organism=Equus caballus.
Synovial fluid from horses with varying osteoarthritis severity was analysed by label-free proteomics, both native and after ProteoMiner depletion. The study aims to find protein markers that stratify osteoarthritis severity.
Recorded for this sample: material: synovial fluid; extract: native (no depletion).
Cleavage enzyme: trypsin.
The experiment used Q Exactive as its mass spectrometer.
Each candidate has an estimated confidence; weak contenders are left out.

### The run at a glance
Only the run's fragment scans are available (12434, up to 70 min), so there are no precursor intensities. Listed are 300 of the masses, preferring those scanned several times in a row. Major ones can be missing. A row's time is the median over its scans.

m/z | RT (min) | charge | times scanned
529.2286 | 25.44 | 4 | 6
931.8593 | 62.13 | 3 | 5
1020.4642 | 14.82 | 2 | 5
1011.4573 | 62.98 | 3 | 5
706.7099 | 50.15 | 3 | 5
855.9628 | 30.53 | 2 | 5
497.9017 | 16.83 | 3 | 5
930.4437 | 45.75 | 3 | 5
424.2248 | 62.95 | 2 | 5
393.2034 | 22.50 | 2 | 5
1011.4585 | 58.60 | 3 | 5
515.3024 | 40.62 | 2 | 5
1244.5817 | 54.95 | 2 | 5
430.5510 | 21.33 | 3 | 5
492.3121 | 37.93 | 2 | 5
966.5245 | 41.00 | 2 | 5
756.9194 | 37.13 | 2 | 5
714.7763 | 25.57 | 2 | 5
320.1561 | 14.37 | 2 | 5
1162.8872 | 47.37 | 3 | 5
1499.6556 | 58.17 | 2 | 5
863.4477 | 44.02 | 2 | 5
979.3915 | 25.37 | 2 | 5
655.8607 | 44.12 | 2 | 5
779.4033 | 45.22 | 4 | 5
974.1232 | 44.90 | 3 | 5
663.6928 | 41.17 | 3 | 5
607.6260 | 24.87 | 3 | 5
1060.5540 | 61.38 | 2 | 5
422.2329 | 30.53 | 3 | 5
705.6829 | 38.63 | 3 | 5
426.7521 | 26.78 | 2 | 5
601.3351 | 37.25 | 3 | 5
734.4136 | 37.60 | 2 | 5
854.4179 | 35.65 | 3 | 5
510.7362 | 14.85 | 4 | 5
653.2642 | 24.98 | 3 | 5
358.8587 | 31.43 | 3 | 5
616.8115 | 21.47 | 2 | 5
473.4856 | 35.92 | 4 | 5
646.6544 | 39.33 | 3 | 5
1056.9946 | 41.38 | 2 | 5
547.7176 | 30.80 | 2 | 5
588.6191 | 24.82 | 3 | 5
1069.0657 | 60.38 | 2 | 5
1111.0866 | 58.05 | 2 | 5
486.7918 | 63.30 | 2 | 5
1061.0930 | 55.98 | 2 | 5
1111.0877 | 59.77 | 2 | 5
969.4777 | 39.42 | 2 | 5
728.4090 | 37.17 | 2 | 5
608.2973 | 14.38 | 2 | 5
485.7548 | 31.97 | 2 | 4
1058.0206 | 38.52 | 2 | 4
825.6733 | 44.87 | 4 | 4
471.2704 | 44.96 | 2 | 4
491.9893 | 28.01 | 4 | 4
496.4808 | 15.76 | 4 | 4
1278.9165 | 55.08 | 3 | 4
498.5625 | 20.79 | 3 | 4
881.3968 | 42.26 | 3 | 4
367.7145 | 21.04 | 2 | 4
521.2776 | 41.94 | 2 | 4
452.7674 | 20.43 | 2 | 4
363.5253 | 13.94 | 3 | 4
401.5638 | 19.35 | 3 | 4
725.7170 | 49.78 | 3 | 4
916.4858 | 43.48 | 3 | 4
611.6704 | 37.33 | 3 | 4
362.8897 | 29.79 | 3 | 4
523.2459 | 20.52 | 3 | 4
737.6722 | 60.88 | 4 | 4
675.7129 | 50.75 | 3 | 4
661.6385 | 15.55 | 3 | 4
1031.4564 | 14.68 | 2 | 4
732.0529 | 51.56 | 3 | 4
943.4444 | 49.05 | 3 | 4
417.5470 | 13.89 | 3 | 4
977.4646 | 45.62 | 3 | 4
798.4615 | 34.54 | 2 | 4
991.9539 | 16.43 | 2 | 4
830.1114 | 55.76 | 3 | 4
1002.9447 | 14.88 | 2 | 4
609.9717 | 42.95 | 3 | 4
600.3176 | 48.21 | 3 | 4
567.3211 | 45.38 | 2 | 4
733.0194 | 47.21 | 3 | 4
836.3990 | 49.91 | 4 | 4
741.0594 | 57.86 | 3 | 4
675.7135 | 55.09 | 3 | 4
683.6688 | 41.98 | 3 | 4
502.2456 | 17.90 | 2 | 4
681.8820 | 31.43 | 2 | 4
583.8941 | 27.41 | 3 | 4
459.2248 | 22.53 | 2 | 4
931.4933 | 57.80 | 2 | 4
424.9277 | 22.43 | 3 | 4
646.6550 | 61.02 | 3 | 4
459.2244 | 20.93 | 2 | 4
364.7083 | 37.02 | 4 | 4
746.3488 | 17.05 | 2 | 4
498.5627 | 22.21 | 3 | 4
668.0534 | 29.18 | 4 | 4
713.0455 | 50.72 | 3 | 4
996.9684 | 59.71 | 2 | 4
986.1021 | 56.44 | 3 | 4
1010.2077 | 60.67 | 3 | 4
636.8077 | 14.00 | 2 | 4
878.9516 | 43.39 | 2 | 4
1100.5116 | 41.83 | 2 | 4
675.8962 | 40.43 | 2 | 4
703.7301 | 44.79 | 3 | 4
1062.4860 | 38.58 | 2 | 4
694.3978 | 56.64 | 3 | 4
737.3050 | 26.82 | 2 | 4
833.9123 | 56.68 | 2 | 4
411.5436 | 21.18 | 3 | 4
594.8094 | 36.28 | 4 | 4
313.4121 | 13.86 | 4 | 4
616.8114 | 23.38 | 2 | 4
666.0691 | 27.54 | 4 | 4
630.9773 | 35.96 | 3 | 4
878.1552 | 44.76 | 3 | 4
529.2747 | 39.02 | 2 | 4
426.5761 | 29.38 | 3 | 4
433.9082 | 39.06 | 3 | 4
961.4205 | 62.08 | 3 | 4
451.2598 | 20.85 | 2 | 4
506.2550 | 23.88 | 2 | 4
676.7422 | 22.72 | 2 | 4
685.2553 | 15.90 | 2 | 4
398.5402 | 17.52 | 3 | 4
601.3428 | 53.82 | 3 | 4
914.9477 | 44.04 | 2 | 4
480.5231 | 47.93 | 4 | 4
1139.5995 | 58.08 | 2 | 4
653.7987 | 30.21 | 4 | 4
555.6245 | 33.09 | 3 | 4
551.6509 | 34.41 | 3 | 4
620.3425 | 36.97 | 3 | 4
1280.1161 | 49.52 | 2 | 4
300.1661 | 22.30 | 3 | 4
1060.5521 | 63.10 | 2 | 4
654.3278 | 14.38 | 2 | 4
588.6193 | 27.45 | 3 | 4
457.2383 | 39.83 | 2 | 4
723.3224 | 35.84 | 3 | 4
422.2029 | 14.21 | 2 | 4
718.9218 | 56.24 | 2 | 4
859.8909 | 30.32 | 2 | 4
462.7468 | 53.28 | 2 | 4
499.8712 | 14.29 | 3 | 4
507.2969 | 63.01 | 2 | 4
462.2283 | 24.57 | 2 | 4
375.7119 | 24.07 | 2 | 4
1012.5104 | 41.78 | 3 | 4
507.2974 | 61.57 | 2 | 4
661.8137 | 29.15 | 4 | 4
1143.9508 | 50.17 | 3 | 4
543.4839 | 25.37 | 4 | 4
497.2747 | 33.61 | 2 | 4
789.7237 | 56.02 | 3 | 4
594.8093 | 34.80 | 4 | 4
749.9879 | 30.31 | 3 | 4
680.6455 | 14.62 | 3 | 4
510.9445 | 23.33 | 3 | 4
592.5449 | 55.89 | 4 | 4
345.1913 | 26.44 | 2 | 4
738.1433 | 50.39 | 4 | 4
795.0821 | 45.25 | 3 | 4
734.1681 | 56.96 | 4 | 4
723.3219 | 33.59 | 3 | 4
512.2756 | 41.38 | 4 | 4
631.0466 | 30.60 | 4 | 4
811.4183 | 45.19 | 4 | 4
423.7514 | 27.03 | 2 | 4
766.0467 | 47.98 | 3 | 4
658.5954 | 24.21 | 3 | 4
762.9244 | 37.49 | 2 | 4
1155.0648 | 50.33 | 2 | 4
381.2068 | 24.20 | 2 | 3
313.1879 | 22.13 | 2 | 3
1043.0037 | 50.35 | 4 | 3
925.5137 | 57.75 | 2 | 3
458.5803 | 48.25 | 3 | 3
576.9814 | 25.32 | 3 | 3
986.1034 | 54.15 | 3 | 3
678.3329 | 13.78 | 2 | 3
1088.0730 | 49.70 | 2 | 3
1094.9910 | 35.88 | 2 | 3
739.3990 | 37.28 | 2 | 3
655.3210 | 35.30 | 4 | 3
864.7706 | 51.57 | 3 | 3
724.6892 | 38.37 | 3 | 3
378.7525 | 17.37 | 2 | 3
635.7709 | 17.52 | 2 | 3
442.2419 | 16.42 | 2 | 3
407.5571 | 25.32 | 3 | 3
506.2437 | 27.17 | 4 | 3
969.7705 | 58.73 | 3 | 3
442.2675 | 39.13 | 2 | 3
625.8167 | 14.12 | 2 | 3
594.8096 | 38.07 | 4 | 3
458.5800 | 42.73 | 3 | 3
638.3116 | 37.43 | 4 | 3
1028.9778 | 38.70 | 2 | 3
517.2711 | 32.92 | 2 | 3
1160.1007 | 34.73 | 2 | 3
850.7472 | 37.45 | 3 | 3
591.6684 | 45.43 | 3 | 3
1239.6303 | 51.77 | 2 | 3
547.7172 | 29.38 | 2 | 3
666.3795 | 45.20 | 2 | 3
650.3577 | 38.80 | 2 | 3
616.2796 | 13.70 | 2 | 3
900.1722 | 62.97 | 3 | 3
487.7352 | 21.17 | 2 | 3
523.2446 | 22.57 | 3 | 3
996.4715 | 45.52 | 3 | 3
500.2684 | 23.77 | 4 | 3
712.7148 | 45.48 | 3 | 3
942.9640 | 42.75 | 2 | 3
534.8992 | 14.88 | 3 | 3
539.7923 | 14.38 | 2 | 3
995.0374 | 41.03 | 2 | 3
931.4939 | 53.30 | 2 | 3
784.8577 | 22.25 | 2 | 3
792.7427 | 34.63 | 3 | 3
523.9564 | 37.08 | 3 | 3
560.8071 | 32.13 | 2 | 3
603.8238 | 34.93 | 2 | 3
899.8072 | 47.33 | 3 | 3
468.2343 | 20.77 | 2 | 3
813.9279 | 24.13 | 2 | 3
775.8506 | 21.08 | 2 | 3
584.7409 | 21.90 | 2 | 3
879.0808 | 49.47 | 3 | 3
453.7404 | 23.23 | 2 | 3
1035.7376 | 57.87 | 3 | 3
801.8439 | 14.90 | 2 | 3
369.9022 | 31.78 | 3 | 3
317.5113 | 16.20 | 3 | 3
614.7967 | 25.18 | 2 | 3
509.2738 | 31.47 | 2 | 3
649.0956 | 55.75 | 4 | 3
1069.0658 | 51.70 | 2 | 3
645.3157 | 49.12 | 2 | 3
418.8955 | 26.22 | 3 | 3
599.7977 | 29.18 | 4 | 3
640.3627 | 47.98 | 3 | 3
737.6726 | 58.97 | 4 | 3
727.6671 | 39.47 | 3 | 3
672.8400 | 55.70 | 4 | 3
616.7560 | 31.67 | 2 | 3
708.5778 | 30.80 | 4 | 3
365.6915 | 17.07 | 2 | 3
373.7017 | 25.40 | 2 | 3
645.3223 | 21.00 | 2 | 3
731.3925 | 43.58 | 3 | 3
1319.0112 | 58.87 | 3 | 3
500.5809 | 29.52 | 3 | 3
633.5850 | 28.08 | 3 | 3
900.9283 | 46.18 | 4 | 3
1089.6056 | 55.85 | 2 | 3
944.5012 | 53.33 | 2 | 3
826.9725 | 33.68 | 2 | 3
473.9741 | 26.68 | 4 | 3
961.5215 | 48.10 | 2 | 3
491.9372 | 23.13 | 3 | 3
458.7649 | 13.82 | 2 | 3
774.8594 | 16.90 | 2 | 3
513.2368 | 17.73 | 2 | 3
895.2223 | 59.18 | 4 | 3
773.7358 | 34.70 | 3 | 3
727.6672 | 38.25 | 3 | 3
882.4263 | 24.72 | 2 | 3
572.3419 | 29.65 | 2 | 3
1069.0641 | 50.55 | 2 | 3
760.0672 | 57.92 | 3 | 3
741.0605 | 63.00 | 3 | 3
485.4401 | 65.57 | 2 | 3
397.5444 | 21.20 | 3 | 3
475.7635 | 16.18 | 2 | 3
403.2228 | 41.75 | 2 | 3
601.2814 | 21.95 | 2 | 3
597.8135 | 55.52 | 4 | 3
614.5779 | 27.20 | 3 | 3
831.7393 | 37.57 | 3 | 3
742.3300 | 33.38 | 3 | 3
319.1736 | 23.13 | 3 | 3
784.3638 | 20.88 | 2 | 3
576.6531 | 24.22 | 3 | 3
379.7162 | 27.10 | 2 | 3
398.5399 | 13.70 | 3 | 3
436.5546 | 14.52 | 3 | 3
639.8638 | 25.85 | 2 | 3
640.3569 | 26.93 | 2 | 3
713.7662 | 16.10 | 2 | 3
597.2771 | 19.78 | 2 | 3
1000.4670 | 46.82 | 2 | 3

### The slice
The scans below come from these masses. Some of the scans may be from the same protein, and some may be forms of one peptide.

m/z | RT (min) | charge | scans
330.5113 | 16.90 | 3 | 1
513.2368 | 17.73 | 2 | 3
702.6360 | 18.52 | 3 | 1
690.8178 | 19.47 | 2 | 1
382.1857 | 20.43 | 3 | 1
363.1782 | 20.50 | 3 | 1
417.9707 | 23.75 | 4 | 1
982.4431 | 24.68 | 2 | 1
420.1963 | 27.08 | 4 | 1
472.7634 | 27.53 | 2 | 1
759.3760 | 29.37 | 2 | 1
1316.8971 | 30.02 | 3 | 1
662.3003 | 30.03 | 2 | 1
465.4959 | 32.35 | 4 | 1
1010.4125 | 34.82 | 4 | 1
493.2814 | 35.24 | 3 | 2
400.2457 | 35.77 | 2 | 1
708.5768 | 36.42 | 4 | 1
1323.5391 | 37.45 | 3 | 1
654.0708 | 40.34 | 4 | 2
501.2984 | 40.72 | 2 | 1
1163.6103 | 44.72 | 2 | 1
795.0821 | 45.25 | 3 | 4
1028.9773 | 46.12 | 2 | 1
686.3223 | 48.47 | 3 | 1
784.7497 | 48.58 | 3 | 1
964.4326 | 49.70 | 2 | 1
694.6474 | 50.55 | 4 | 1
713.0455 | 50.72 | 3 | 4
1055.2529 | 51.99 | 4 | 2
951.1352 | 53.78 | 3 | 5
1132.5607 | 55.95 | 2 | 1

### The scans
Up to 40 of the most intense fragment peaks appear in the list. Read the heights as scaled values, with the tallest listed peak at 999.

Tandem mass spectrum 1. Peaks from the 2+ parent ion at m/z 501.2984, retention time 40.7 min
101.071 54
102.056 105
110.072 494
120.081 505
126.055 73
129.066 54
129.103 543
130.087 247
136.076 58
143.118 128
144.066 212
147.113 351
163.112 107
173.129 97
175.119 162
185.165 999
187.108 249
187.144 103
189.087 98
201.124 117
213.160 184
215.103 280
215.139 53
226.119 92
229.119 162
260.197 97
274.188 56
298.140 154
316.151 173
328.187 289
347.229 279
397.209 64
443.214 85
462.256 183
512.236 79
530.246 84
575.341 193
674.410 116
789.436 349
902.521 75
What each peak is: 147.113 y1, 260.197 y2, 347.229 y3, 462.256 y4, 575.341 y5, 674.410 y6, 789.436 y7, 902.521 y8, 213.160 b2, 328.187 b3, 129.103 y1-H2O, 130.087 y1-NH3, 185.165 a2, 173.129 SI-CO internal, 187.108 DV-CO internal, 201.124 SI internal, 215.103 DV internal, 229.119 LD internal, 298.140 LDS-H2O internal, 316.151 LDS internal, 443.214 DVLD internal
Matches:
1. VLDVLDSIK (near certain, 99%)

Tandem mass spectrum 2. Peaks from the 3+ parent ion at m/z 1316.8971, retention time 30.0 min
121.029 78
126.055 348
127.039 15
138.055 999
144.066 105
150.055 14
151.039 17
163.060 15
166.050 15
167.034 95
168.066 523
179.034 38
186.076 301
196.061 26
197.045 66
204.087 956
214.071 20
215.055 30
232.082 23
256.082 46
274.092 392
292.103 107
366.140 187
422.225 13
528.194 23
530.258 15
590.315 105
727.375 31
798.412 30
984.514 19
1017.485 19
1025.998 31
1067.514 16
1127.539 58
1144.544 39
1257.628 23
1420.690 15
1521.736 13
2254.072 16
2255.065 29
What each peak is: 422.225 y4, 590.315 y6, 727.375 y7, 798.412 y8, 984.514 y10, 1144.544 y11, 1257.628 y12, 1420.690 y13, 1521.736 y14, 530.258 b5, 138.055 oxonium HexNAc fragment, 144.066 oxonium HexNAc fragment, 168.066 oxonium HexNAc-2H2O, 186.076 oxonium HexNAc-H2O, 204.087 oxonium HexNAc, 274.092 oxonium NeuAc-H2O, 292.103 oxonium NeuAc, 366.140 oxonium HexHexNAc, 528.194 oxonium Hex2HexNAc, 1025.998 Y0(2+), 1127.539 Y1(2+), 2254.072 Y1, 2255.065 Y1+i
Matches:
1. SSLNQTYIC(+57.02)SVAHPASSTK, glycosylated (about 1898 Da of glycan, composition uncertain) (very likely, 90%)

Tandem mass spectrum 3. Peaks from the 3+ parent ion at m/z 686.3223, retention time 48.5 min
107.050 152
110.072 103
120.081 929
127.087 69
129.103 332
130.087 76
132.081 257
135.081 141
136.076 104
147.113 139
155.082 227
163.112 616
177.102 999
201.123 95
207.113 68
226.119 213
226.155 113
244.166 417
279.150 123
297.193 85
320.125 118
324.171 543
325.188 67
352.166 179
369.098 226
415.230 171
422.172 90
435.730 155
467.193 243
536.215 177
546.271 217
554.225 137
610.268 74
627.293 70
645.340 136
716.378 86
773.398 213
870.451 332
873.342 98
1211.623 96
What each peak is: 147.113 y1, 244.166 y2, 415.230 y4, 546.271 y5, 645.340 y6, 716.378 y7, 773.398 y8, 870.451 y9, 435.730 y9(2+), 352.166 b2, 467.193 b3, 554.225 b4, 873.342 b7, 129.103 y1-H2O, 130.087 y1-NH3, 226.155 y2-H2O, 536.215 b4-H2O, 177.102 a1, 324.171 a2, 127.087 PG-CO internal, 155.082 PG internal, 201.123 LS internal, 226.119 PGA internal, 320.125 FGD internal, 325.188 PGAV internal, 120.081 imm(F)
Matches:
1. (+57.02)-FFDSFGDLSNPGAVMGNPK (likely, 75%)

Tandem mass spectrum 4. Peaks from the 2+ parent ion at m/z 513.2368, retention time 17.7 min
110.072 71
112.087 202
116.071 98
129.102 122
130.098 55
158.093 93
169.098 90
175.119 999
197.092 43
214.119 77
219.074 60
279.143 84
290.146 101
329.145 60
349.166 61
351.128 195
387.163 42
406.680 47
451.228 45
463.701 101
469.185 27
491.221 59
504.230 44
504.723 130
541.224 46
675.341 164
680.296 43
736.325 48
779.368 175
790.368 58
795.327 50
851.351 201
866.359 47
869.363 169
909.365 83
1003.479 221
What each peak is: 175.119 y1, 290.146 y2, 675.341 y6, 406.680 y7(2+), 463.701 y8(2+), 214.119 b2, 351.128 b3, 736.325 b7, 851.351 b8, 158.093 y1-NH3, 387.163 y3-NH3, 795.327 y7-NH3, 909.365 y8-NH3, 197.092 b2-NH3, 504.230 parent-H2O(2+), 504.723 parent-NH3(2+), 112.087 imm(R-NH3)
Matches:
1. VNDAVTNDR with a sodium ion in place of a proton (+21.982 Da); the site is not settled (very likely, 90%)

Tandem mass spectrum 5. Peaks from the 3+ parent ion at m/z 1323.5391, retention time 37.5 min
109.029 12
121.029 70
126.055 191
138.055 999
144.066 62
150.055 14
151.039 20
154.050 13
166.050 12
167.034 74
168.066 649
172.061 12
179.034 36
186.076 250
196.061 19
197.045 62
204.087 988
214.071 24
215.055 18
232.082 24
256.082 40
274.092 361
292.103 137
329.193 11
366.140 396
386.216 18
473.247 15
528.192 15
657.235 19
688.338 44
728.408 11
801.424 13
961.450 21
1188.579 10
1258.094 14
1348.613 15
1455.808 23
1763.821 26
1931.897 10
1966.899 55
What each peak is: 329.193 y3, 386.216 y4, 473.247 y5, 688.338 y8, 801.424 y9, 961.450 y10, 1188.579 y12, 1348.613 y13, 138.055 oxonium HexNAc fragment, 144.066 oxonium HexNAc fragment, 168.066 oxonium HexNAc-2H2O, 186.076 oxonium HexNAc-H2O, 204.087 oxonium HexNAc, 274.092 oxonium NeuAc-H2O, 292.103 oxonium NeuAc, 366.140 oxonium HexHexNAc, 528.192 oxonium Hex2HexNAc, 657.235 oxonium HexHexNAcNeuAc, 1763.821 Y0, 1966.899 Y1
Matches:
1. NSTLC(+57.02)NLC(+57.02)IGSASGPGR with an N-glycan of composition HexNAc4Hex5NeuAc2 (+2204.772 Da); the site is not settled (very likely, 90%)

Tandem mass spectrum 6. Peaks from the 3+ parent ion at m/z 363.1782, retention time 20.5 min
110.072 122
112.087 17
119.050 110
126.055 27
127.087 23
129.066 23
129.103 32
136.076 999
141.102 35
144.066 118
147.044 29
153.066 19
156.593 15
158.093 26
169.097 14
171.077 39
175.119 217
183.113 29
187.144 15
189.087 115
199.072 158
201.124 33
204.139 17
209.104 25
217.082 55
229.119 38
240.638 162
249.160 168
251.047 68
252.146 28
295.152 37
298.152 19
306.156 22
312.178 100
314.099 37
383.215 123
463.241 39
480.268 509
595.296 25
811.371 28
What each peak is: 175.119 y1, 312.178 y2, 156.593 y2(2+), 383.215 y3, 480.268 y4, 240.638 y4(2+), 595.296 y5, 298.152 y5(2+), 811.371 y7, 158.093 y1-NH3, 295.152 y2-NH3, 463.241 y4-NH3, 249.160 a2, 141.102 PA-CO internal, 169.097 PA internal, 189.087 DT-CO internal, 199.072 DT-H2O internal, 201.124 ID-CO internal, 209.104 AH internal, 217.082 DT internal, 229.119 ID internal, 306.156 PAH internal, 110.072 imm(H), 112.087 imm(R-NH3), 136.076 imm(Y)
Matches:
1. YIDTDPAHR (near certain, 99%)

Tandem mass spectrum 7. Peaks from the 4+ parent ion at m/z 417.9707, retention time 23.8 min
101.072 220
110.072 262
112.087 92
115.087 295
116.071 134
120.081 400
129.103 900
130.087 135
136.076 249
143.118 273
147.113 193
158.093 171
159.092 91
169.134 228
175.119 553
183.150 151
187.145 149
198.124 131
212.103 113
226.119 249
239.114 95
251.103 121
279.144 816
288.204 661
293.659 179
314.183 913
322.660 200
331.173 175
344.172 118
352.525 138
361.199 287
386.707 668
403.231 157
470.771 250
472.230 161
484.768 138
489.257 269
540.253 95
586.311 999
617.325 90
What each peak is: 175.119 y1, 361.199 y2, 489.257 y3, 586.311 y4, 293.659 y4(2+), 279.144 b4(2+), 322.660 b5(2+), 386.707 b6(2+), 484.768 b8(2+), 158.093 y1-NH3, 344.172 y2-NH3, 472.230 y3-NH3, 540.253 b4-NH3, 198.124 PQ-CO internal, 226.119 PQ internal, 101.072 imm(Q), 112.087 imm(R-NH3), 159.092 imm(W)
Matches:
1. RREDSKPVDPQWR (near certain, 99%)

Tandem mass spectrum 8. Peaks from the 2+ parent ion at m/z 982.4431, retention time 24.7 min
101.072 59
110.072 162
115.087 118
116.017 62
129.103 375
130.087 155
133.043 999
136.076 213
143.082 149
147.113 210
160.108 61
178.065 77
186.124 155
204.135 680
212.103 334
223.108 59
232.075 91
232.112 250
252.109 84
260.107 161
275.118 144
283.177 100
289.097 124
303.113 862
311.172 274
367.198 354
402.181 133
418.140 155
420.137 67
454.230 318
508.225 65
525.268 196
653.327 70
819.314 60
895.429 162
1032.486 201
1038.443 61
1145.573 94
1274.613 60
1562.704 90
What each peak is: 147.113 y1, 204.135 y2, 367.198 y3, 454.230 y4, 525.268 y5, 653.327 y6, 895.429 y8, 1032.486 y9, 1145.573 y10, 1274.613 y11, 1562.704 y13, 143.082 b2, 303.113 b3, 402.181 b4, 819.314 b7, 129.103 y1-H2O, 130.087 y1-NH3, 186.124 y2-H2O, 115.087 a2, 275.118 a3, 232.075 AC(+57.02) internal, 232.112 C(+57.02)V-CO internal, 252.109 HN internal, 260.107 C(+57.02)V internal, 289.097 C(+57.02)Q internal, 418.140 C(+57.02)QE internal, 420.137 C(+57.02)VC(+57.02) internal, 508.225 HNQQ internal, 101.072 imm(Q), 110.072 imm(H), 133.043 imm(C(cam)), 136.076 imm(Y)
Matches:
1. AAC(+57.02)VC(+57.02)QELHNQQASYGK (near certain, 99%)

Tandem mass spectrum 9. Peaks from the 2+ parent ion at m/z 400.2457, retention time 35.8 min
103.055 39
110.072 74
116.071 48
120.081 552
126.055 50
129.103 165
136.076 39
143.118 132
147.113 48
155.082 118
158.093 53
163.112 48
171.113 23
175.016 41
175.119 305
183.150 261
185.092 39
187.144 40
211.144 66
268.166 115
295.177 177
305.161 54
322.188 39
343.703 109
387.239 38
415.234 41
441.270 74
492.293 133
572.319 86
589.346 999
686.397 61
What each peak is: 175.119 y1, 322.188 y2, 492.293 y4, 589.346 y5, 295.177 y5(2+), 686.397 y6, 343.703 y6(2+), 211.144 b2, 158.093 y1-NH3, 305.161 y2-NH3, 572.319 y5-NH3, 183.150 a2, 143.118 GL-CO internal, 155.082 PG internal, 171.113 GL internal, 268.166 PGL internal, 415.234 PGLF internal, 120.081 imm(F)
Matches:
1. LPPGLFR (very likely, 85%)

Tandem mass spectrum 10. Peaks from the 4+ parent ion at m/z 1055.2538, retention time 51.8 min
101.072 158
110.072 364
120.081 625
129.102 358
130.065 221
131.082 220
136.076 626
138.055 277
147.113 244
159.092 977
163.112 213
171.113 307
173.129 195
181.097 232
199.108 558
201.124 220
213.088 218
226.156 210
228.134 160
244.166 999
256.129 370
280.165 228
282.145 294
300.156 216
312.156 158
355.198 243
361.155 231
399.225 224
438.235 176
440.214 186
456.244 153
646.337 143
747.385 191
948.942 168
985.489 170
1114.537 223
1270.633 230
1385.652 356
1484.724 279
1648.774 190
What each peak is: -
Matches: no peptide assigned

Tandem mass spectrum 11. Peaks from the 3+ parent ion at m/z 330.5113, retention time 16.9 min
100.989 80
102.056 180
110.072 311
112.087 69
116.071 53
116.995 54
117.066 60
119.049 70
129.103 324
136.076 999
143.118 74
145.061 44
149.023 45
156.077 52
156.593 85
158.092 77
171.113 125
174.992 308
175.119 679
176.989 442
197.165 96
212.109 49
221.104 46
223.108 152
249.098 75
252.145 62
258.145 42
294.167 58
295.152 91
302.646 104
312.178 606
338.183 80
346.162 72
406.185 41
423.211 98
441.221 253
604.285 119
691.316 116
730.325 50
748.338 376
What each peak is: 175.119 y1, 312.178 y2, 156.593 y2(2+), 441.221 y3, 604.285 y4, 302.646 y4(2+), 691.316 y5, 346.162 y5(2+), 748.338 y6, 158.092 y1-NH3, 294.167 y2-H2O, 295.152 y2-NH3, 423.211 y3-H2O, 212.109 y3-H2O(2+), 730.325 y6-H2O, 117.066 GS-CO internal, 143.118 LG-CO internal, 145.061 GS internal, 171.113 LG internal, 258.145 LGS internal, 102.056 imm(E), 110.072 imm(H), 112.087 imm(R-NH3), 136.076 imm(Y)
Matches:
1. KLGSYEHR (near certain, 99%)

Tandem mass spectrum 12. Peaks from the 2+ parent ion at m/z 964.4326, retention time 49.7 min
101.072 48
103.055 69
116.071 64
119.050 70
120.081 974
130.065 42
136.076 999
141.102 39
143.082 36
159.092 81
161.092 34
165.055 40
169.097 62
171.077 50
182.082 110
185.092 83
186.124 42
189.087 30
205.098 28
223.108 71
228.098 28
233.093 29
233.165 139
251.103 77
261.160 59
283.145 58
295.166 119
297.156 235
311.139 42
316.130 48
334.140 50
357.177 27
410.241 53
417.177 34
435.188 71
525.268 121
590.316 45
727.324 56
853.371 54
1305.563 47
What each peak is: 182.082 y1, 295.166 y2, 251.103 b2, 233.093 b2-H2O, 334.140 b3-H2O, 435.188 b4-H2O, 1305.563 b13-H2O, 223.108 a2, 141.102 PA-CO internal, 161.092 ST-CO internal, 169.097 PA internal, 171.077 ST-H2O internal, 189.087 ST internal, 233.165 FL-CO internal, 261.160 FL internal, 283.145 YF-CO internal, 297.156 PAQ internal, 311.139 YF internal, 357.177 QLD internal, 410.241 PAQL internal, 525.268 PAQLD internal, 101.072 imm(Q), 120.081 imm(F), 136.076 imm(Y)
Matches:
1. YSTTPAQLDSDGSYFLY (toss-up, 60%)

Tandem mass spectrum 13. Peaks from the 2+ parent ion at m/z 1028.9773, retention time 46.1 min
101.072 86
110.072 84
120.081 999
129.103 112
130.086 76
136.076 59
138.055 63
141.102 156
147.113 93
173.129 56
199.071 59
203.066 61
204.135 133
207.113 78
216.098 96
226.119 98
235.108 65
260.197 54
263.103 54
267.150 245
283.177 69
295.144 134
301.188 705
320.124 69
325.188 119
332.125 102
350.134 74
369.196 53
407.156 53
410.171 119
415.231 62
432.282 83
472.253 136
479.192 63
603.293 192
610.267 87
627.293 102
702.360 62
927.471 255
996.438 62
What each peak is: -
Matches: unknown

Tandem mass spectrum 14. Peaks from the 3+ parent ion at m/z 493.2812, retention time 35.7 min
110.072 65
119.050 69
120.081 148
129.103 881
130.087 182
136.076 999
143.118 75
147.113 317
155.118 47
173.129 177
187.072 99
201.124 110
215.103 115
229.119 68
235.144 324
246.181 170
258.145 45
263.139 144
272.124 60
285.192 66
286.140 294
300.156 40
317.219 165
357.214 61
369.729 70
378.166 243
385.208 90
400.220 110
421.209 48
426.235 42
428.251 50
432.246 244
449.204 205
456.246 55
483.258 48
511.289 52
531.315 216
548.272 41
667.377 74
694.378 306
What each peak is: 147.113 y1, 246.181 y2, 317.219 y3, 432.246 y4, 531.315 y5, 694.378 y6, 285.192 b2, 400.220 b3, 130.087 y1-NH3, 667.377 b6-H2O, 129.103 a1, 173.129 TV-CO internal, 187.072 DA internal, 201.124 TV internal, 215.103 VD internal, 229.119 DL internal, 235.144 VY-CO internal, 263.139 VY internal, 286.140 VDA internal, 300.156 DLA internal, 357.214 KDL internal, 378.166 YVD internal, 385.208 VDAV internal, 428.251 KDLA internal, 449.204 YVDA internal, 136.076 imm(Y)
Matches:
1. (+57.02)-VKDLATVYVDAVK (toss-up, 60%)
2. VK(+57.02)DLATVYVDAVK (long shot, 10%)
The peaks do not settle the modification site.

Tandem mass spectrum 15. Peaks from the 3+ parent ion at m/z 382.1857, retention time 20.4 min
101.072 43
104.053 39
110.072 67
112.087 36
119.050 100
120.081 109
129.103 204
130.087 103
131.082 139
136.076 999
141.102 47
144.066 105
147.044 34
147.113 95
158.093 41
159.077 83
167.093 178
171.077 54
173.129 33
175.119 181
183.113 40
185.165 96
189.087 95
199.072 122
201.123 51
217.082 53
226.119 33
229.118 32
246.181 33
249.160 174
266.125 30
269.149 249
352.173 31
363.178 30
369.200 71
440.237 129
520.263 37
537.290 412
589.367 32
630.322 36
Against scan 6, the neutral mass is about 57.02 Da heavier. The peaks in common include scan 6's y1. Moved by the same mass, divided by the ion's charge: that scan's y2 to 369.200, y3 to 440.237, y4 to 537.290, y4(2+) to 269.149.
What each peak is: 175.119 y1, 369.200 y2, 440.237 y3, 537.290 y4, 269.149 y4(2+), 158.093 y1-NH3, 352.173 y2-NH3, 520.263 y4-NH3, 249.160 a2, 189.087 DT-CO internal, 199.072 DT-H2O internal, 201.123 ID-CO internal, 217.082 DT internal, 229.118 ID internal, 266.125 AH(+57.02) internal, 363.178 PAH(+57.02) internal, 110.072 imm(H), 112.087 imm(R-NH3), 136.076 imm(Y)
Matches:
1. YIDTDPAH(+57.02)R (very likely, 90%)

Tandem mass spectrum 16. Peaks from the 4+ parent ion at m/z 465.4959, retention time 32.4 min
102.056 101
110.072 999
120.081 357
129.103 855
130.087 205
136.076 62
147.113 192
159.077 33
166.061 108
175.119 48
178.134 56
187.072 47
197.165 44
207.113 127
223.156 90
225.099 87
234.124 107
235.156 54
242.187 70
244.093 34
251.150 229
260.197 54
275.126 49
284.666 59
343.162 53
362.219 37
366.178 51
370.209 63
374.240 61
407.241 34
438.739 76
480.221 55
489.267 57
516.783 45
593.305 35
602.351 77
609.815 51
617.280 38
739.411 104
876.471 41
What each peak is: 147.113 y1, 260.197 y2, 374.240 y3, 489.267 y4, 602.351 y5, 739.411 y6, 370.209 y6(2+), 876.471 y7, 438.739 y7(2+), 516.783 y9(2+), 609.815 y11(2+), 407.241 b3, 130.087 y1-NH3, 129.103 a1, 242.187 a2, 159.077 GE-CO internal, 187.072 GE internal, 223.156 LH-CO internal, 225.099 HS internal, 244.093 GEG internal, 251.150 LH internal, 275.126 HH internal, 343.162 LDN internal, 366.178 HLD internal, 480.221 HLDN internal, 102.056 imm(E), 110.072 imm(H), 120.081 imm(F)
Matches:
1. (+57.02)-VLHSFGEGVHHLDNLK (toss-up, 50%)
2. VLH(+57.02)SFGEGVHHLDNLK (long shot, 20%)
The peaks do not settle the modification site.

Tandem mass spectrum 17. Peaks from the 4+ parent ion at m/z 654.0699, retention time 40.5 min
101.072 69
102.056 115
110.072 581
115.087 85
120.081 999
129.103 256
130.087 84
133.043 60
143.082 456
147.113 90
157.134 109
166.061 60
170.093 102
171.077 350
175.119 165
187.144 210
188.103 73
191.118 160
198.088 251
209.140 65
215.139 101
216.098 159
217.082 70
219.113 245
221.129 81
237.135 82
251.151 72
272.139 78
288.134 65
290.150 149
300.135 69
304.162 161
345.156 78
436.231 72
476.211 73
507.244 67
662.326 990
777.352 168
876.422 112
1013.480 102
What each peak is: 175.119 y1, 436.231 y3, 662.326 y5, 777.352 y6, 876.422 y7, 1013.480 y8, 507.244 y8(2+), 288.134 b3-H2O, 191.118 FA-CO internal, 209.140 HV-CO internal, 217.082 SE internal, 219.113 FA internal, 237.135 HV internal, 251.151 LH internal, 101.072 imm(Q), 102.056 imm(E), 110.072 imm(H), 120.081 imm(F), 133.043 imm(C(cam))
Matches:
1. GTFAQLSELHC(+57.02)DKLHVDPENFR (very likely, 90%)

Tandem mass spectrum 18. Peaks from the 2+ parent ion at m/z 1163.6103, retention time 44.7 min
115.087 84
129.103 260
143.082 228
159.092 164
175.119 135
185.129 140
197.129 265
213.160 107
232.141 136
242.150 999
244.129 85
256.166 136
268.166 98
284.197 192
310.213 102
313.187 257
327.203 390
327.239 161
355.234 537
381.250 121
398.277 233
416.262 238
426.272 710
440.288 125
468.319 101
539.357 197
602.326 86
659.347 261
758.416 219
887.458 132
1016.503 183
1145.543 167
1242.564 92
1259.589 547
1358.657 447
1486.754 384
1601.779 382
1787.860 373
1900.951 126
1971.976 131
What each peak is: 175.119 y1, 232.141 y2, 416.262 y4, 602.326 y6, 659.347 y7, 758.416 y8, 887.458 y9, 1016.503 y10, 1145.543 y11, 1259.589 y12, 1358.657 y13, 1486.754 y14, 1601.779 y15, 1787.860 y16, 1900.951 y17, 1971.976 y18, 143.082 b2, 242.150 b3, 355.234 b4, 426.272 b5, 539.357 b6, 1242.564 y12-NH3, 115.087 a2, 327.239 a4, 398.277 a5, 185.129 LA internal, 213.160 VL internal, 244.129 DK internal, 284.197 AVL internal, 159.092 imm(W)
Matches:
1. AAVLALWDKVNEEEVGGEALGR (near certain, 99%)

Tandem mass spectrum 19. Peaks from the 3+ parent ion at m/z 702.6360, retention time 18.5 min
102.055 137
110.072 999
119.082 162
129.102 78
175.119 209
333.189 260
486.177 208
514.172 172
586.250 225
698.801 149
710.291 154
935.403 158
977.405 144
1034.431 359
What each peak is: 175.119 y1, 333.189 y3, 977.405 y10, 1034.431 y11, 586.250 y12(2+), 698.801 y14(2+), 514.172 b4, 710.291 b6, 935.403 b8, 486.177 a4, 110.072 imm(H)
Matches:
1. TC(+57.02)DHPVPQHGGPSC(+57.02)AGDASR (very likely, 90%)

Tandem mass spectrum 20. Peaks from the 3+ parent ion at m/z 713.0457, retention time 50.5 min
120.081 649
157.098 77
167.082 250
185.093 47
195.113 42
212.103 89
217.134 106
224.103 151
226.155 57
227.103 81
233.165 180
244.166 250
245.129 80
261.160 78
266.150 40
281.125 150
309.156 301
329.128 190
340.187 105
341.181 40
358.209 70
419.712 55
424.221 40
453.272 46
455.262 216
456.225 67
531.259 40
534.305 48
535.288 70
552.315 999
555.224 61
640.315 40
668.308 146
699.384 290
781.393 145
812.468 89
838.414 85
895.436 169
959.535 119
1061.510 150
What each peak is: 244.166 y2, 358.209 y3, 455.262 y4, 552.315 y5, 699.384 y6, 812.468 y7, 959.535 y8, 329.128 b3, 555.224 b5, 668.308 b6, 781.393 b7, 838.414 b8, 895.436 b9, 226.155 y2-H2O, 341.181 y3-NH3, 535.288 y5-NH3, 1061.510 b11-H2O, 640.315 a6, 157.098 PS-CO internal, 167.082 PS-H2O internal, 185.093 PS internal, 195.113 PP internal, 212.103 PN internal, 217.134 FP-CO internal, 227.103 PE internal, 233.165 FI-CO internal, 245.129 FP internal, 261.160 FI internal, 266.150 PAP internal, 309.156 PPN internal, 340.187 PEL internal, 453.272 PELL internal, 456.225 FPPN internal, 120.081 imm(F)
Matches:
1. C(+57.02)PAPELLGGPSVFIFPPNPK (near certain, 99%)

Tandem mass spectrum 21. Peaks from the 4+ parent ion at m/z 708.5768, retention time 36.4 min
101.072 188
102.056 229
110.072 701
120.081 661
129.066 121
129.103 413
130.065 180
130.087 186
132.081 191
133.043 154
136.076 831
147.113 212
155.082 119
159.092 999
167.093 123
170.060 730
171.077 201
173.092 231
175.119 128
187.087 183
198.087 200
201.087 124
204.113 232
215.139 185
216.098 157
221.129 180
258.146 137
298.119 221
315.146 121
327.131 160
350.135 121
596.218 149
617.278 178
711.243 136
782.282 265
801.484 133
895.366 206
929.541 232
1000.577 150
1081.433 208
What each peak is: 147.113 y1, 315.146 b2, 129.103 y1-H2O, 130.087 y1-NH3, 258.146 y2-NH3, 298.119 b2-NH3, 101.072 imm(Q), 102.056 imm(E), 110.072 imm(H), 120.081 imm(F), 133.043 imm(C(cam)), 136.076 imm(Y), 159.092 imm(W)
Matches:
1. WQQGTTFTC(+57.02)GVMHEALH(+57.02)NHYTQK (long shot, 10%)
2. WQQGTTFTC(+57.02)GVMHEALHNH(+57.02)YTQK (long shot, 10%)
3. WQQGTTFTC(+57.02)GVMH(+57.02)EALHNHYTQK (long shot, 10%)
The peaks do not settle the modification site.

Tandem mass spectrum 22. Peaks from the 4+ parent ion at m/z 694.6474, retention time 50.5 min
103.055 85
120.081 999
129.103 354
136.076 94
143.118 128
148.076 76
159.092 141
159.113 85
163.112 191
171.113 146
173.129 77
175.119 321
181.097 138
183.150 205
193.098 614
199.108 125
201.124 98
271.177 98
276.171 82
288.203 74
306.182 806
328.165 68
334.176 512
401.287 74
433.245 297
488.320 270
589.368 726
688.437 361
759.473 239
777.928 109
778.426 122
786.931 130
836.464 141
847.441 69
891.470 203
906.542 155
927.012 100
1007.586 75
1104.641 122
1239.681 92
What each peak is: 175.119 y1, 288.203 y2, 401.287 y3, 488.320 y4, 589.368 y5, 688.437 y6, 759.473 y7, 906.542 y8, 1007.586 y9, 1104.641 y10, 334.176 b2, 433.245 b3, 786.931 b13(2+), 836.464 b14(2+), 271.177 y2-NH3, 777.928 b13-H2O(2+), 778.426 b13-NH3(2+), 193.098 a1, 306.182 a2, 143.118 AV-CO internal, 171.113 AV internal, 173.129 VT-CO internal, 181.097 PT-H2O internal, 199.108 PT internal, 201.124 VT internal, 276.171 FK internal, 120.081 imm(F), 136.076 imm(Y)
Matches:
1. (+57.02)-YLVFKPLREPGQSVPTFAVTSLLR (likely, 75%)

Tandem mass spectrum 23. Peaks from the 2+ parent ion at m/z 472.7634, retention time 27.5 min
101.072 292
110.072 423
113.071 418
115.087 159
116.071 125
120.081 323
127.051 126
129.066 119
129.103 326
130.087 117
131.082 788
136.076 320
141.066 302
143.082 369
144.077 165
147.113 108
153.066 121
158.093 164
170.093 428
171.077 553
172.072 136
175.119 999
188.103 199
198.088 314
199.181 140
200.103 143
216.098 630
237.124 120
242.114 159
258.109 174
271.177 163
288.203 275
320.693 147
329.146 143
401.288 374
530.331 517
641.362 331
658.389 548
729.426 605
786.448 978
What each peak is: 175.119 y1, 288.203 y2, 401.288 y3, 530.331 y4, 658.389 y5, 729.426 y6, 786.448 y7, 216.098 b2, 158.093 y1-NH3, 271.177 y2-NH3, 641.362 y5-NH3, 320.693 y5-H2O(2+), 198.088 b2-H2O, 131.082 a1, 188.103 a2, 129.066 GA internal, 200.103 AQ internal, 258.109 QE internal, 329.146 AQE internal, 101.072 imm(Q)
Matches:
1. (+57.02)-TGAQELLR (very likely, 90%)

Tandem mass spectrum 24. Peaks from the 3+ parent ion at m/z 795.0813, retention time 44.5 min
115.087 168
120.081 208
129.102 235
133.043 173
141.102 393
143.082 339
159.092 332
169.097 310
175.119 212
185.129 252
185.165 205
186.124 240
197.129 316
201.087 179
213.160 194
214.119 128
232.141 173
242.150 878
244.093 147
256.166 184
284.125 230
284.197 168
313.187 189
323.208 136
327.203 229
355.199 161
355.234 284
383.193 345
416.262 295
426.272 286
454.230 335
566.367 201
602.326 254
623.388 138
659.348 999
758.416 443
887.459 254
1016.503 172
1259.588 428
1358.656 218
What each peak is: 175.119 y1, 232.141 y2, 416.262 y4, 602.326 y6, 659.348 y7, 758.416 y8, 887.459 y9, 1016.503 y10, 1259.588 y12, 1358.656 y13, 143.082 b2, 242.150 b3, 355.234 b4, 426.272 b5, 115.087 a2, 185.129 LA internal, 185.165 VL-CO internal, 186.124 VN-CO internal, 201.087 EA internal, 213.160 VL internal, 214.119 VN internal, 244.093 NE internal, 284.197 AVL internal, 159.092 imm(W)
Matches:
1. AAVLALWDK(+57.02)VNEEEVGGEALGR (toss-up, 50%)
2. AAVLALWD(+57.02)KVNEEEVGGEALGR (long shot, 25%)
The peaks do not settle the modification site.

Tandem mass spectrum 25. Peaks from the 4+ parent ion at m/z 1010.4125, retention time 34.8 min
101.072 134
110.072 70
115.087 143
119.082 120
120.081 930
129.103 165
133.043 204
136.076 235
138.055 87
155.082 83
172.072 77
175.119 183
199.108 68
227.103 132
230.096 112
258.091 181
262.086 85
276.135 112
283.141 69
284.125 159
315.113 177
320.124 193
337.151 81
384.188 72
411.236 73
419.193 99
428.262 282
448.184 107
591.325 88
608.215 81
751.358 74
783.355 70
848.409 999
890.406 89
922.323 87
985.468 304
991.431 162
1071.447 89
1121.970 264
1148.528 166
What each peak is: 175.119 y1, 428.262 y4, 591.325 y5, 751.358 y6, 848.409 y7, 985.468 y8, 1148.528 y9, 783.355 y12(2+), 890.406 y14(2+), 991.431 y16(2+), 1071.447 y17(2+), 1121.970 y18(2+), 320.124 b3, 448.184 b4, 608.215 b5, 922.323 b8, 411.236 y4-NH3, 155.082 GP internal, 172.072 GN internal, 199.108 PE-CO internal, 227.103 PE internal, 230.096 PC(+57.02)-CO internal, 258.091 PC(+57.02) internal, 262.086 TC(+57.02) internal, 276.135 FQ internal, 284.125 PEG internal, 315.113 C(+57.02)GP internal, 101.072 imm(Q), 110.072 imm(H), 120.081 imm(F), 133.043 imm(C(cam)), 136.076 imm(Y)
Matches:
1. DGFQC(+57.02)GPC(+57.02)PEGYTGNGVTC(+57.02)SDVDEC(+57.02)KYHPC(+57.02)YPGVR (very likely, 90%)

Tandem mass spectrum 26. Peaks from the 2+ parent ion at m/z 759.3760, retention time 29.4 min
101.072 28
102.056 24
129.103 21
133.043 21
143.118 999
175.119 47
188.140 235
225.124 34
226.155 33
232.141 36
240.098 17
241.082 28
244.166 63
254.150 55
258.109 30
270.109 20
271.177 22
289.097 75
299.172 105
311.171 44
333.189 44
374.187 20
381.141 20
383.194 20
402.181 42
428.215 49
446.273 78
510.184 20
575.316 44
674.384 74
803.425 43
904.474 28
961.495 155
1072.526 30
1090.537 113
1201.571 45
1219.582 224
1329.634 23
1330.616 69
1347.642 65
What each peak is: 175.119 y1, 232.141 y2, 333.189 y3, 446.273 y4, 575.316 y5, 674.384 y6, 803.425 y7, 904.474 y8, 961.495 y9, 1090.537 y10, 1219.582 y11, 1347.642 y12, 299.172 b2, 428.215 b3, 1072.526 y10-H2O, 1201.571 y11-H2O, 1329.634 y12-H2O, 1330.616 y12-NH3, 143.118 a1, 271.177 a2, 240.098 QE-H2O internal, 258.109 QE internal, 101.072 imm(Q), 102.056 imm(E)
Matches:
1. (+57.02)-IQEEGTEVELTGR (very likely, 85%)

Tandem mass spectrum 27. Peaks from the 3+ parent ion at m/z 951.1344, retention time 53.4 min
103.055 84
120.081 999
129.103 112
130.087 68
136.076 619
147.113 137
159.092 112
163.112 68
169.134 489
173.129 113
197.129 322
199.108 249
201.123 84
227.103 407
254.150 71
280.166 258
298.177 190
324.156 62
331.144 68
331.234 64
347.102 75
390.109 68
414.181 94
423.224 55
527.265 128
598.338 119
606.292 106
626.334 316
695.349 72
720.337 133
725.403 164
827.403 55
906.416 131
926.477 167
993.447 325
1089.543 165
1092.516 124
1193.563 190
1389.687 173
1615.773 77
What each peak is: 147.113 y1, 331.234 y3, 606.292 y5, 720.337 y6, 906.416 y7, 993.447 y8, 1092.516 y9, 1193.563 y10, 1389.687 y12, 695.349 y12(2+), 1615.773 y14, 197.129 b2, 626.334 b6, 725.403 b7, 926.477 b9, 1089.543 b10, 129.103 y1-H2O, 130.087 y1-NH3, 169.134 a2, 598.338 a6, 173.129 VT-CO internal, 199.108 PE-CO internal, 201.123 VT internal, 227.103 PE internal, 254.150 PVG internal, 280.166 PVT-H2O internal, 298.177 PVT internal, 324.156 PEP internal, 331.144 GC(+57.02)L internal, 347.102 C(+57.02)DA internal, 390.109 NC(+57.02)D internal, 414.181 PVGC(+57.02) internal, 423.224 PEPV internal, 527.265 PVGC(+57.02)L internal, 120.081 imm(F), 136.076 imm(Y), 159.092 imm(W)
Matches:
1. VPVGC(+57.02)LVSNYFPEPVTVSWNC(+57.02)DALK (near certain, 99%)

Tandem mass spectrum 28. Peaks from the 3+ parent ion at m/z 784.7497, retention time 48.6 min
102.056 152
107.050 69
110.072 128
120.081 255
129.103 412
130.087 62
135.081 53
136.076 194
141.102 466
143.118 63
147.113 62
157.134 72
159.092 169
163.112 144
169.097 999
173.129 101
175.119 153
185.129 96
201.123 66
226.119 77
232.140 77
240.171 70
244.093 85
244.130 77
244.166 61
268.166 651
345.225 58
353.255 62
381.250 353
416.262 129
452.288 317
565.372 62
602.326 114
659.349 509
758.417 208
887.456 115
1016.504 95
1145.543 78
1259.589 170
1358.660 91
Against scan 18, the neutral mass is about 26.02 Da heavier. Recurring here: that scan's y6, y7, y8, y9, y10, y11, y12 and y13. Moved by the same mass: that scan's b2 to 169.097, b3 to 268.166, b4 to 381.250, b5 to 452.288, b6 to 565.372.
What each peak is: 175.119 y1, 232.140 y2, 345.225 y3, 416.262 y4, 602.326 y6, 659.349 y7, 758.417 y8, 887.456 y9, 1016.504 y10, 1145.543 y11, 1259.589 y12, 1358.660 y13, 169.097 b2, 268.166 b3, 381.250 b4, 452.288 b5, 565.372 b6, 141.102 a2, 240.171 a3, 353.255 a4, 157.134 LA-CO internal, 185.129 LA internal, 244.093 NE internal, 244.130 DK internal, 102.056 imm(E), 159.092 imm(W)
Matches:
1. (+26.02)-AAVLALWDKVNEEEVGGEALGR (very likely, 90%)

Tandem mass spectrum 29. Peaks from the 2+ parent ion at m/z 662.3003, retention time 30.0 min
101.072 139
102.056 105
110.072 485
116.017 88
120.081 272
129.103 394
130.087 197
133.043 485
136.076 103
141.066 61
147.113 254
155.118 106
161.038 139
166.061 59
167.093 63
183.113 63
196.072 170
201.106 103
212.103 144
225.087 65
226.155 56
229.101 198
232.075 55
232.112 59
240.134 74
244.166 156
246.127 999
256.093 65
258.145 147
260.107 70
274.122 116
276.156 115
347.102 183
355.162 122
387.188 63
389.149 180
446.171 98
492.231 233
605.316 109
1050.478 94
What each peak is: 147.113 y1, 276.156 y2, 492.231 y4, 605.316 y5, 1050.478 y9, 274.122 b2, 389.149 b3, 129.103 y1-H2O, 130.087 y1-NH3, 258.145 y2-H2O, 387.188 y3-H2O, 133.043 a1, 246.127 a2, 232.075 AC(+57.02) internal, 232.112 C(+57.02)V-CO internal, 260.107 C(+57.02)V internal, 347.102 DAC(+57.02) internal, 446.171 DAC(+57.02)V internal, 102.056 imm(E)
Matches:
1. C(+57.02)LDAC(+57.02)VISEEK (near certain, 99%)

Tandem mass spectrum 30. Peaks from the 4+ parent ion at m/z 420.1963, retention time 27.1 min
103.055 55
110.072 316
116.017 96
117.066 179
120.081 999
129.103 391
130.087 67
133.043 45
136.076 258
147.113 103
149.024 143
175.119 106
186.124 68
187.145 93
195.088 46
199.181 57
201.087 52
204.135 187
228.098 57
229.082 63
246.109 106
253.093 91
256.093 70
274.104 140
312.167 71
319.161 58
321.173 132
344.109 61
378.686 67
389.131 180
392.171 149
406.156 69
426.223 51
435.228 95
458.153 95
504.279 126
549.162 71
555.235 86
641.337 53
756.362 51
What each peak is: 147.113 y1, 204.135 y2, 319.161 y3, 504.279 y5, 641.337 y6, 321.173 y6(2+), 756.362 y7, 378.686 y7(2+), 435.228 y8(2+), 274.104 b2, 389.131 b3, 549.162 b4, 129.103 y1-H2O, 130.087 y1-NH3, 186.124 y2-H2O, 312.167 y6-H2O(2+), 426.223 y8-H2O(2+), 256.093 b2-H2O, 117.066 a1, 246.109 a2, 195.088 HG internal, 253.093 DH internal, 110.072 imm(H), 120.081 imm(F), 133.043 imm(C(cam))
Matches:
1. (+57.02)-SEDC(+57.02)FILDHGKDGK (likely, 65%)
2. SE(+57.02)DC(+57.02)FILDHGKDGK (long shot, 5%)
The peaks do not settle the modification site.

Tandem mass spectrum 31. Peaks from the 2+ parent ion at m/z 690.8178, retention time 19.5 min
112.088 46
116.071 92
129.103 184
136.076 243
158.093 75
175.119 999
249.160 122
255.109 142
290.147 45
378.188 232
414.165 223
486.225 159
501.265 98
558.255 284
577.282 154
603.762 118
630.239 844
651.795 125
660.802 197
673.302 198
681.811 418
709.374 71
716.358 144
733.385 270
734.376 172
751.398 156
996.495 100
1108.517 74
What each peak is: 175.119 y1, 290.147 y2, 751.398 y6, 414.165 b3, 630.239 b5, 603.762 b10(2+), 158.093 y1-NH3, 733.385 y6-H2O, 734.376 y6-NH3, 249.160 a2, 681.811 parent-H2O(2+), 577.282 PAHRD internal, 112.088 imm(R-NH3), 136.076 imm(Y)
Matches:
1. YIDTDPAHRDR + a sodium ion in place of a proton (+21.982 Da) (site open) (toss-up, 40%)

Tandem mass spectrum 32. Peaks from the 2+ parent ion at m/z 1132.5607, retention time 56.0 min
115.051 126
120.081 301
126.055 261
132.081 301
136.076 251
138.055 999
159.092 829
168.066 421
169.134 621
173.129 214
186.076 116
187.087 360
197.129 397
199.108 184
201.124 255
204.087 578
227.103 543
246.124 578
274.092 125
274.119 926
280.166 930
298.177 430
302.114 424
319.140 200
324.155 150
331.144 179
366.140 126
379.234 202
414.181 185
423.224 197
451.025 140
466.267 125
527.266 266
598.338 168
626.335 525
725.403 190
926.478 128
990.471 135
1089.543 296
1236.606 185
Relative to scan 27, the neutral mass is about 587.27 Da lighter. The peaks in common include scan 27's b2, b6, b7, b9 and b10. Shifted by that mass: that scan's y7 to 319.140 (y2 here).
What each peak is: 319.140 y2, 197.129 b2, 626.335 b6, 725.403 b7, 926.478 b9, 1089.543 b10, 1236.606 b11, 115.051 y1-H2O, 302.114 y2-NH3, 169.134 a2, 598.338 a6, 280.166 PVT-H2O internal, 298.177 PVT internal, 324.155 PEP internal, 331.144 GC(+57.02)L internal, 414.181 PVGC(+57.02) internal, 423.224 PEPV internal, 527.266 PVGC(+57.02)L internal, 120.081 imm(F), 136.076 imm(Y), 159.092 imm(W)
Matches:
1. VPVGC(+57.02)LVSNYFPEPVTVSWN (very likely, 90%)

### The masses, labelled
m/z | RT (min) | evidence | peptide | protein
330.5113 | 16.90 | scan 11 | KLGSYEHR | ITIH2
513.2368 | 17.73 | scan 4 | VNDAVTNDR and a sodium ion in place of a proton (+21.982 Da), position not fixed by the fragments | a variant or close relative of IGL
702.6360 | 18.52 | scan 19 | TC(+57.02)DHPVPQHGGPSC(+57.02)AGDASR | CFP
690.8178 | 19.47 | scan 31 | YIDTDPAHRDR + a sodium ion in place of a proton (+21.982 Da) (site open) (only a guess) | GSN, if the peptide is right
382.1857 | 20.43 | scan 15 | YIDTDPAH(+57.02)R | GSN
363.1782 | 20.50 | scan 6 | YIDTDPAHR | GSN
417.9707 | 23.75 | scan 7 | RREDSKPVDPQWR | SERPIND1
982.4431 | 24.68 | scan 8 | AAC(+57.02)VC(+57.02)QELHNQQASYGK | TF
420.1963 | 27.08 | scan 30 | (+57.02)-SEDC(+57.02)FILDHGKDGK (uncertain) | GSN, if the peptide is right
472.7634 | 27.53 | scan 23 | (+57.02)-TGAQELLR | GSN
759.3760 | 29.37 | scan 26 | (+57.02)-IQEEGTEVELTGR | A2M
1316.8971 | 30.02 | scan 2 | SSLNQTYIC(+57.02)SVAHPASSTK, glycosylated (about 1898 Da of glycan, composition uncertain) | IGHM
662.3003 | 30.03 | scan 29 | C(+57.02)LDAC(+57.02)VISEEK | CFH
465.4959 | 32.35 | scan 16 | (+57.02)-VLHSFGEGVHHLDNLK (uncertain) | HBB (or a close relative), if the peptide is right
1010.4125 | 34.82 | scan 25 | DGFQC(+57.02)GPC(+57.02)PEGYTGNGVTC(+57.02)SDVDEC(+57.02)KYHPC(+57.02)YPGVR | THBS4
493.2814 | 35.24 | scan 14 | (+57.02)-VKDLATVYVDAVK (uncertain) | APOA1, if the peptide is right
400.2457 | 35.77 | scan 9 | LPPGLFR | LRG1
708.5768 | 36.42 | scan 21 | WQQGTTFTC(+57.02)GVMHEALH(+57.02)NHYTQK (only a guess) | a variant or close relative of IGHM, if the peptide is right
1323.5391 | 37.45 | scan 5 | NSTLC(+57.02)NLC(+57.02)IGSASGPGR, carrying an N-glycan of composition HexNAc4Hex5NeuAc2 (+2204.772 Da) at an undetermined site | TF
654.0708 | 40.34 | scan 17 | GTFAQLSELHC(+57.02)DKLHVDPENFR | a variant or close relative of HBB
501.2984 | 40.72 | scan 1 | VLDVLDSIK | CA2
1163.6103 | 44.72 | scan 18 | AAVLALWDKVNEEEVGGEALGR | HBB (or a close relative)
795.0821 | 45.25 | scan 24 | AAVLALWDK(+57.02)VNEEEVGGEALGR (only a guess) | HBB (or a close relative), if the peptide is right
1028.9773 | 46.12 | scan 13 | no label | -
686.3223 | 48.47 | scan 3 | (+57.02)-FFDSFGDLSNPGAVMGNPK (uncertain) | HBB (or a close relative), if the peptide is right
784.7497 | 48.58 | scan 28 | (+26.02)-AAVLALWDKVNEEEVGGEALGR | HBB (or a close relative)
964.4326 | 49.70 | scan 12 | YSTTPAQLDSDGSYFLY (uncertain) | IGHM, if the peptide is right
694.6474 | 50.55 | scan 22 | (+57.02)-YLVFKPLREPGQSVPTFAVTSLLR (uncertain) | Ig-like domain-containing protein (H9GZV1), if the peptide is right
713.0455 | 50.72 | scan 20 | C(+57.02)PAPELLGGPSVFIFPPNPK | IGHM
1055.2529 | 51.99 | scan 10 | no label | -
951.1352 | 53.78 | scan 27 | VPVGC(+57.02)LVSNYFPEPVTVSWNC(+57.02)DALK | IGHM
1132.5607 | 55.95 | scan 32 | VPVGC(+57.02)LVSNYFPEPVTVSWN | IGHM

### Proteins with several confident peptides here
- Scans 2, 27 and 32: 3 peptides of Immunoglobulin heavy constant mu (IGHM, H9GZQ9). These scans cover residues 152-176 and 203-221 of its 525 residues.
- Scans 5 and 8: 2 peptides of Serotransferrin (TF, P27425). These scans cover residues 515-531 and 621-637 of its 706 residues.
- Scans 6, 15 and 23: 2 peptides of Gelsolin (GSN, Q28372). These scans cover residues 565-572 and 679-687 of its 731 residues. Scans 30 and 31 may belong here too.
- Scans 17, 18 and 28: 2 peptides of Hemoglobin subunit beta (HBB, P02062) or of its close relatives. Scans 3, 16 and 24 may belong here too.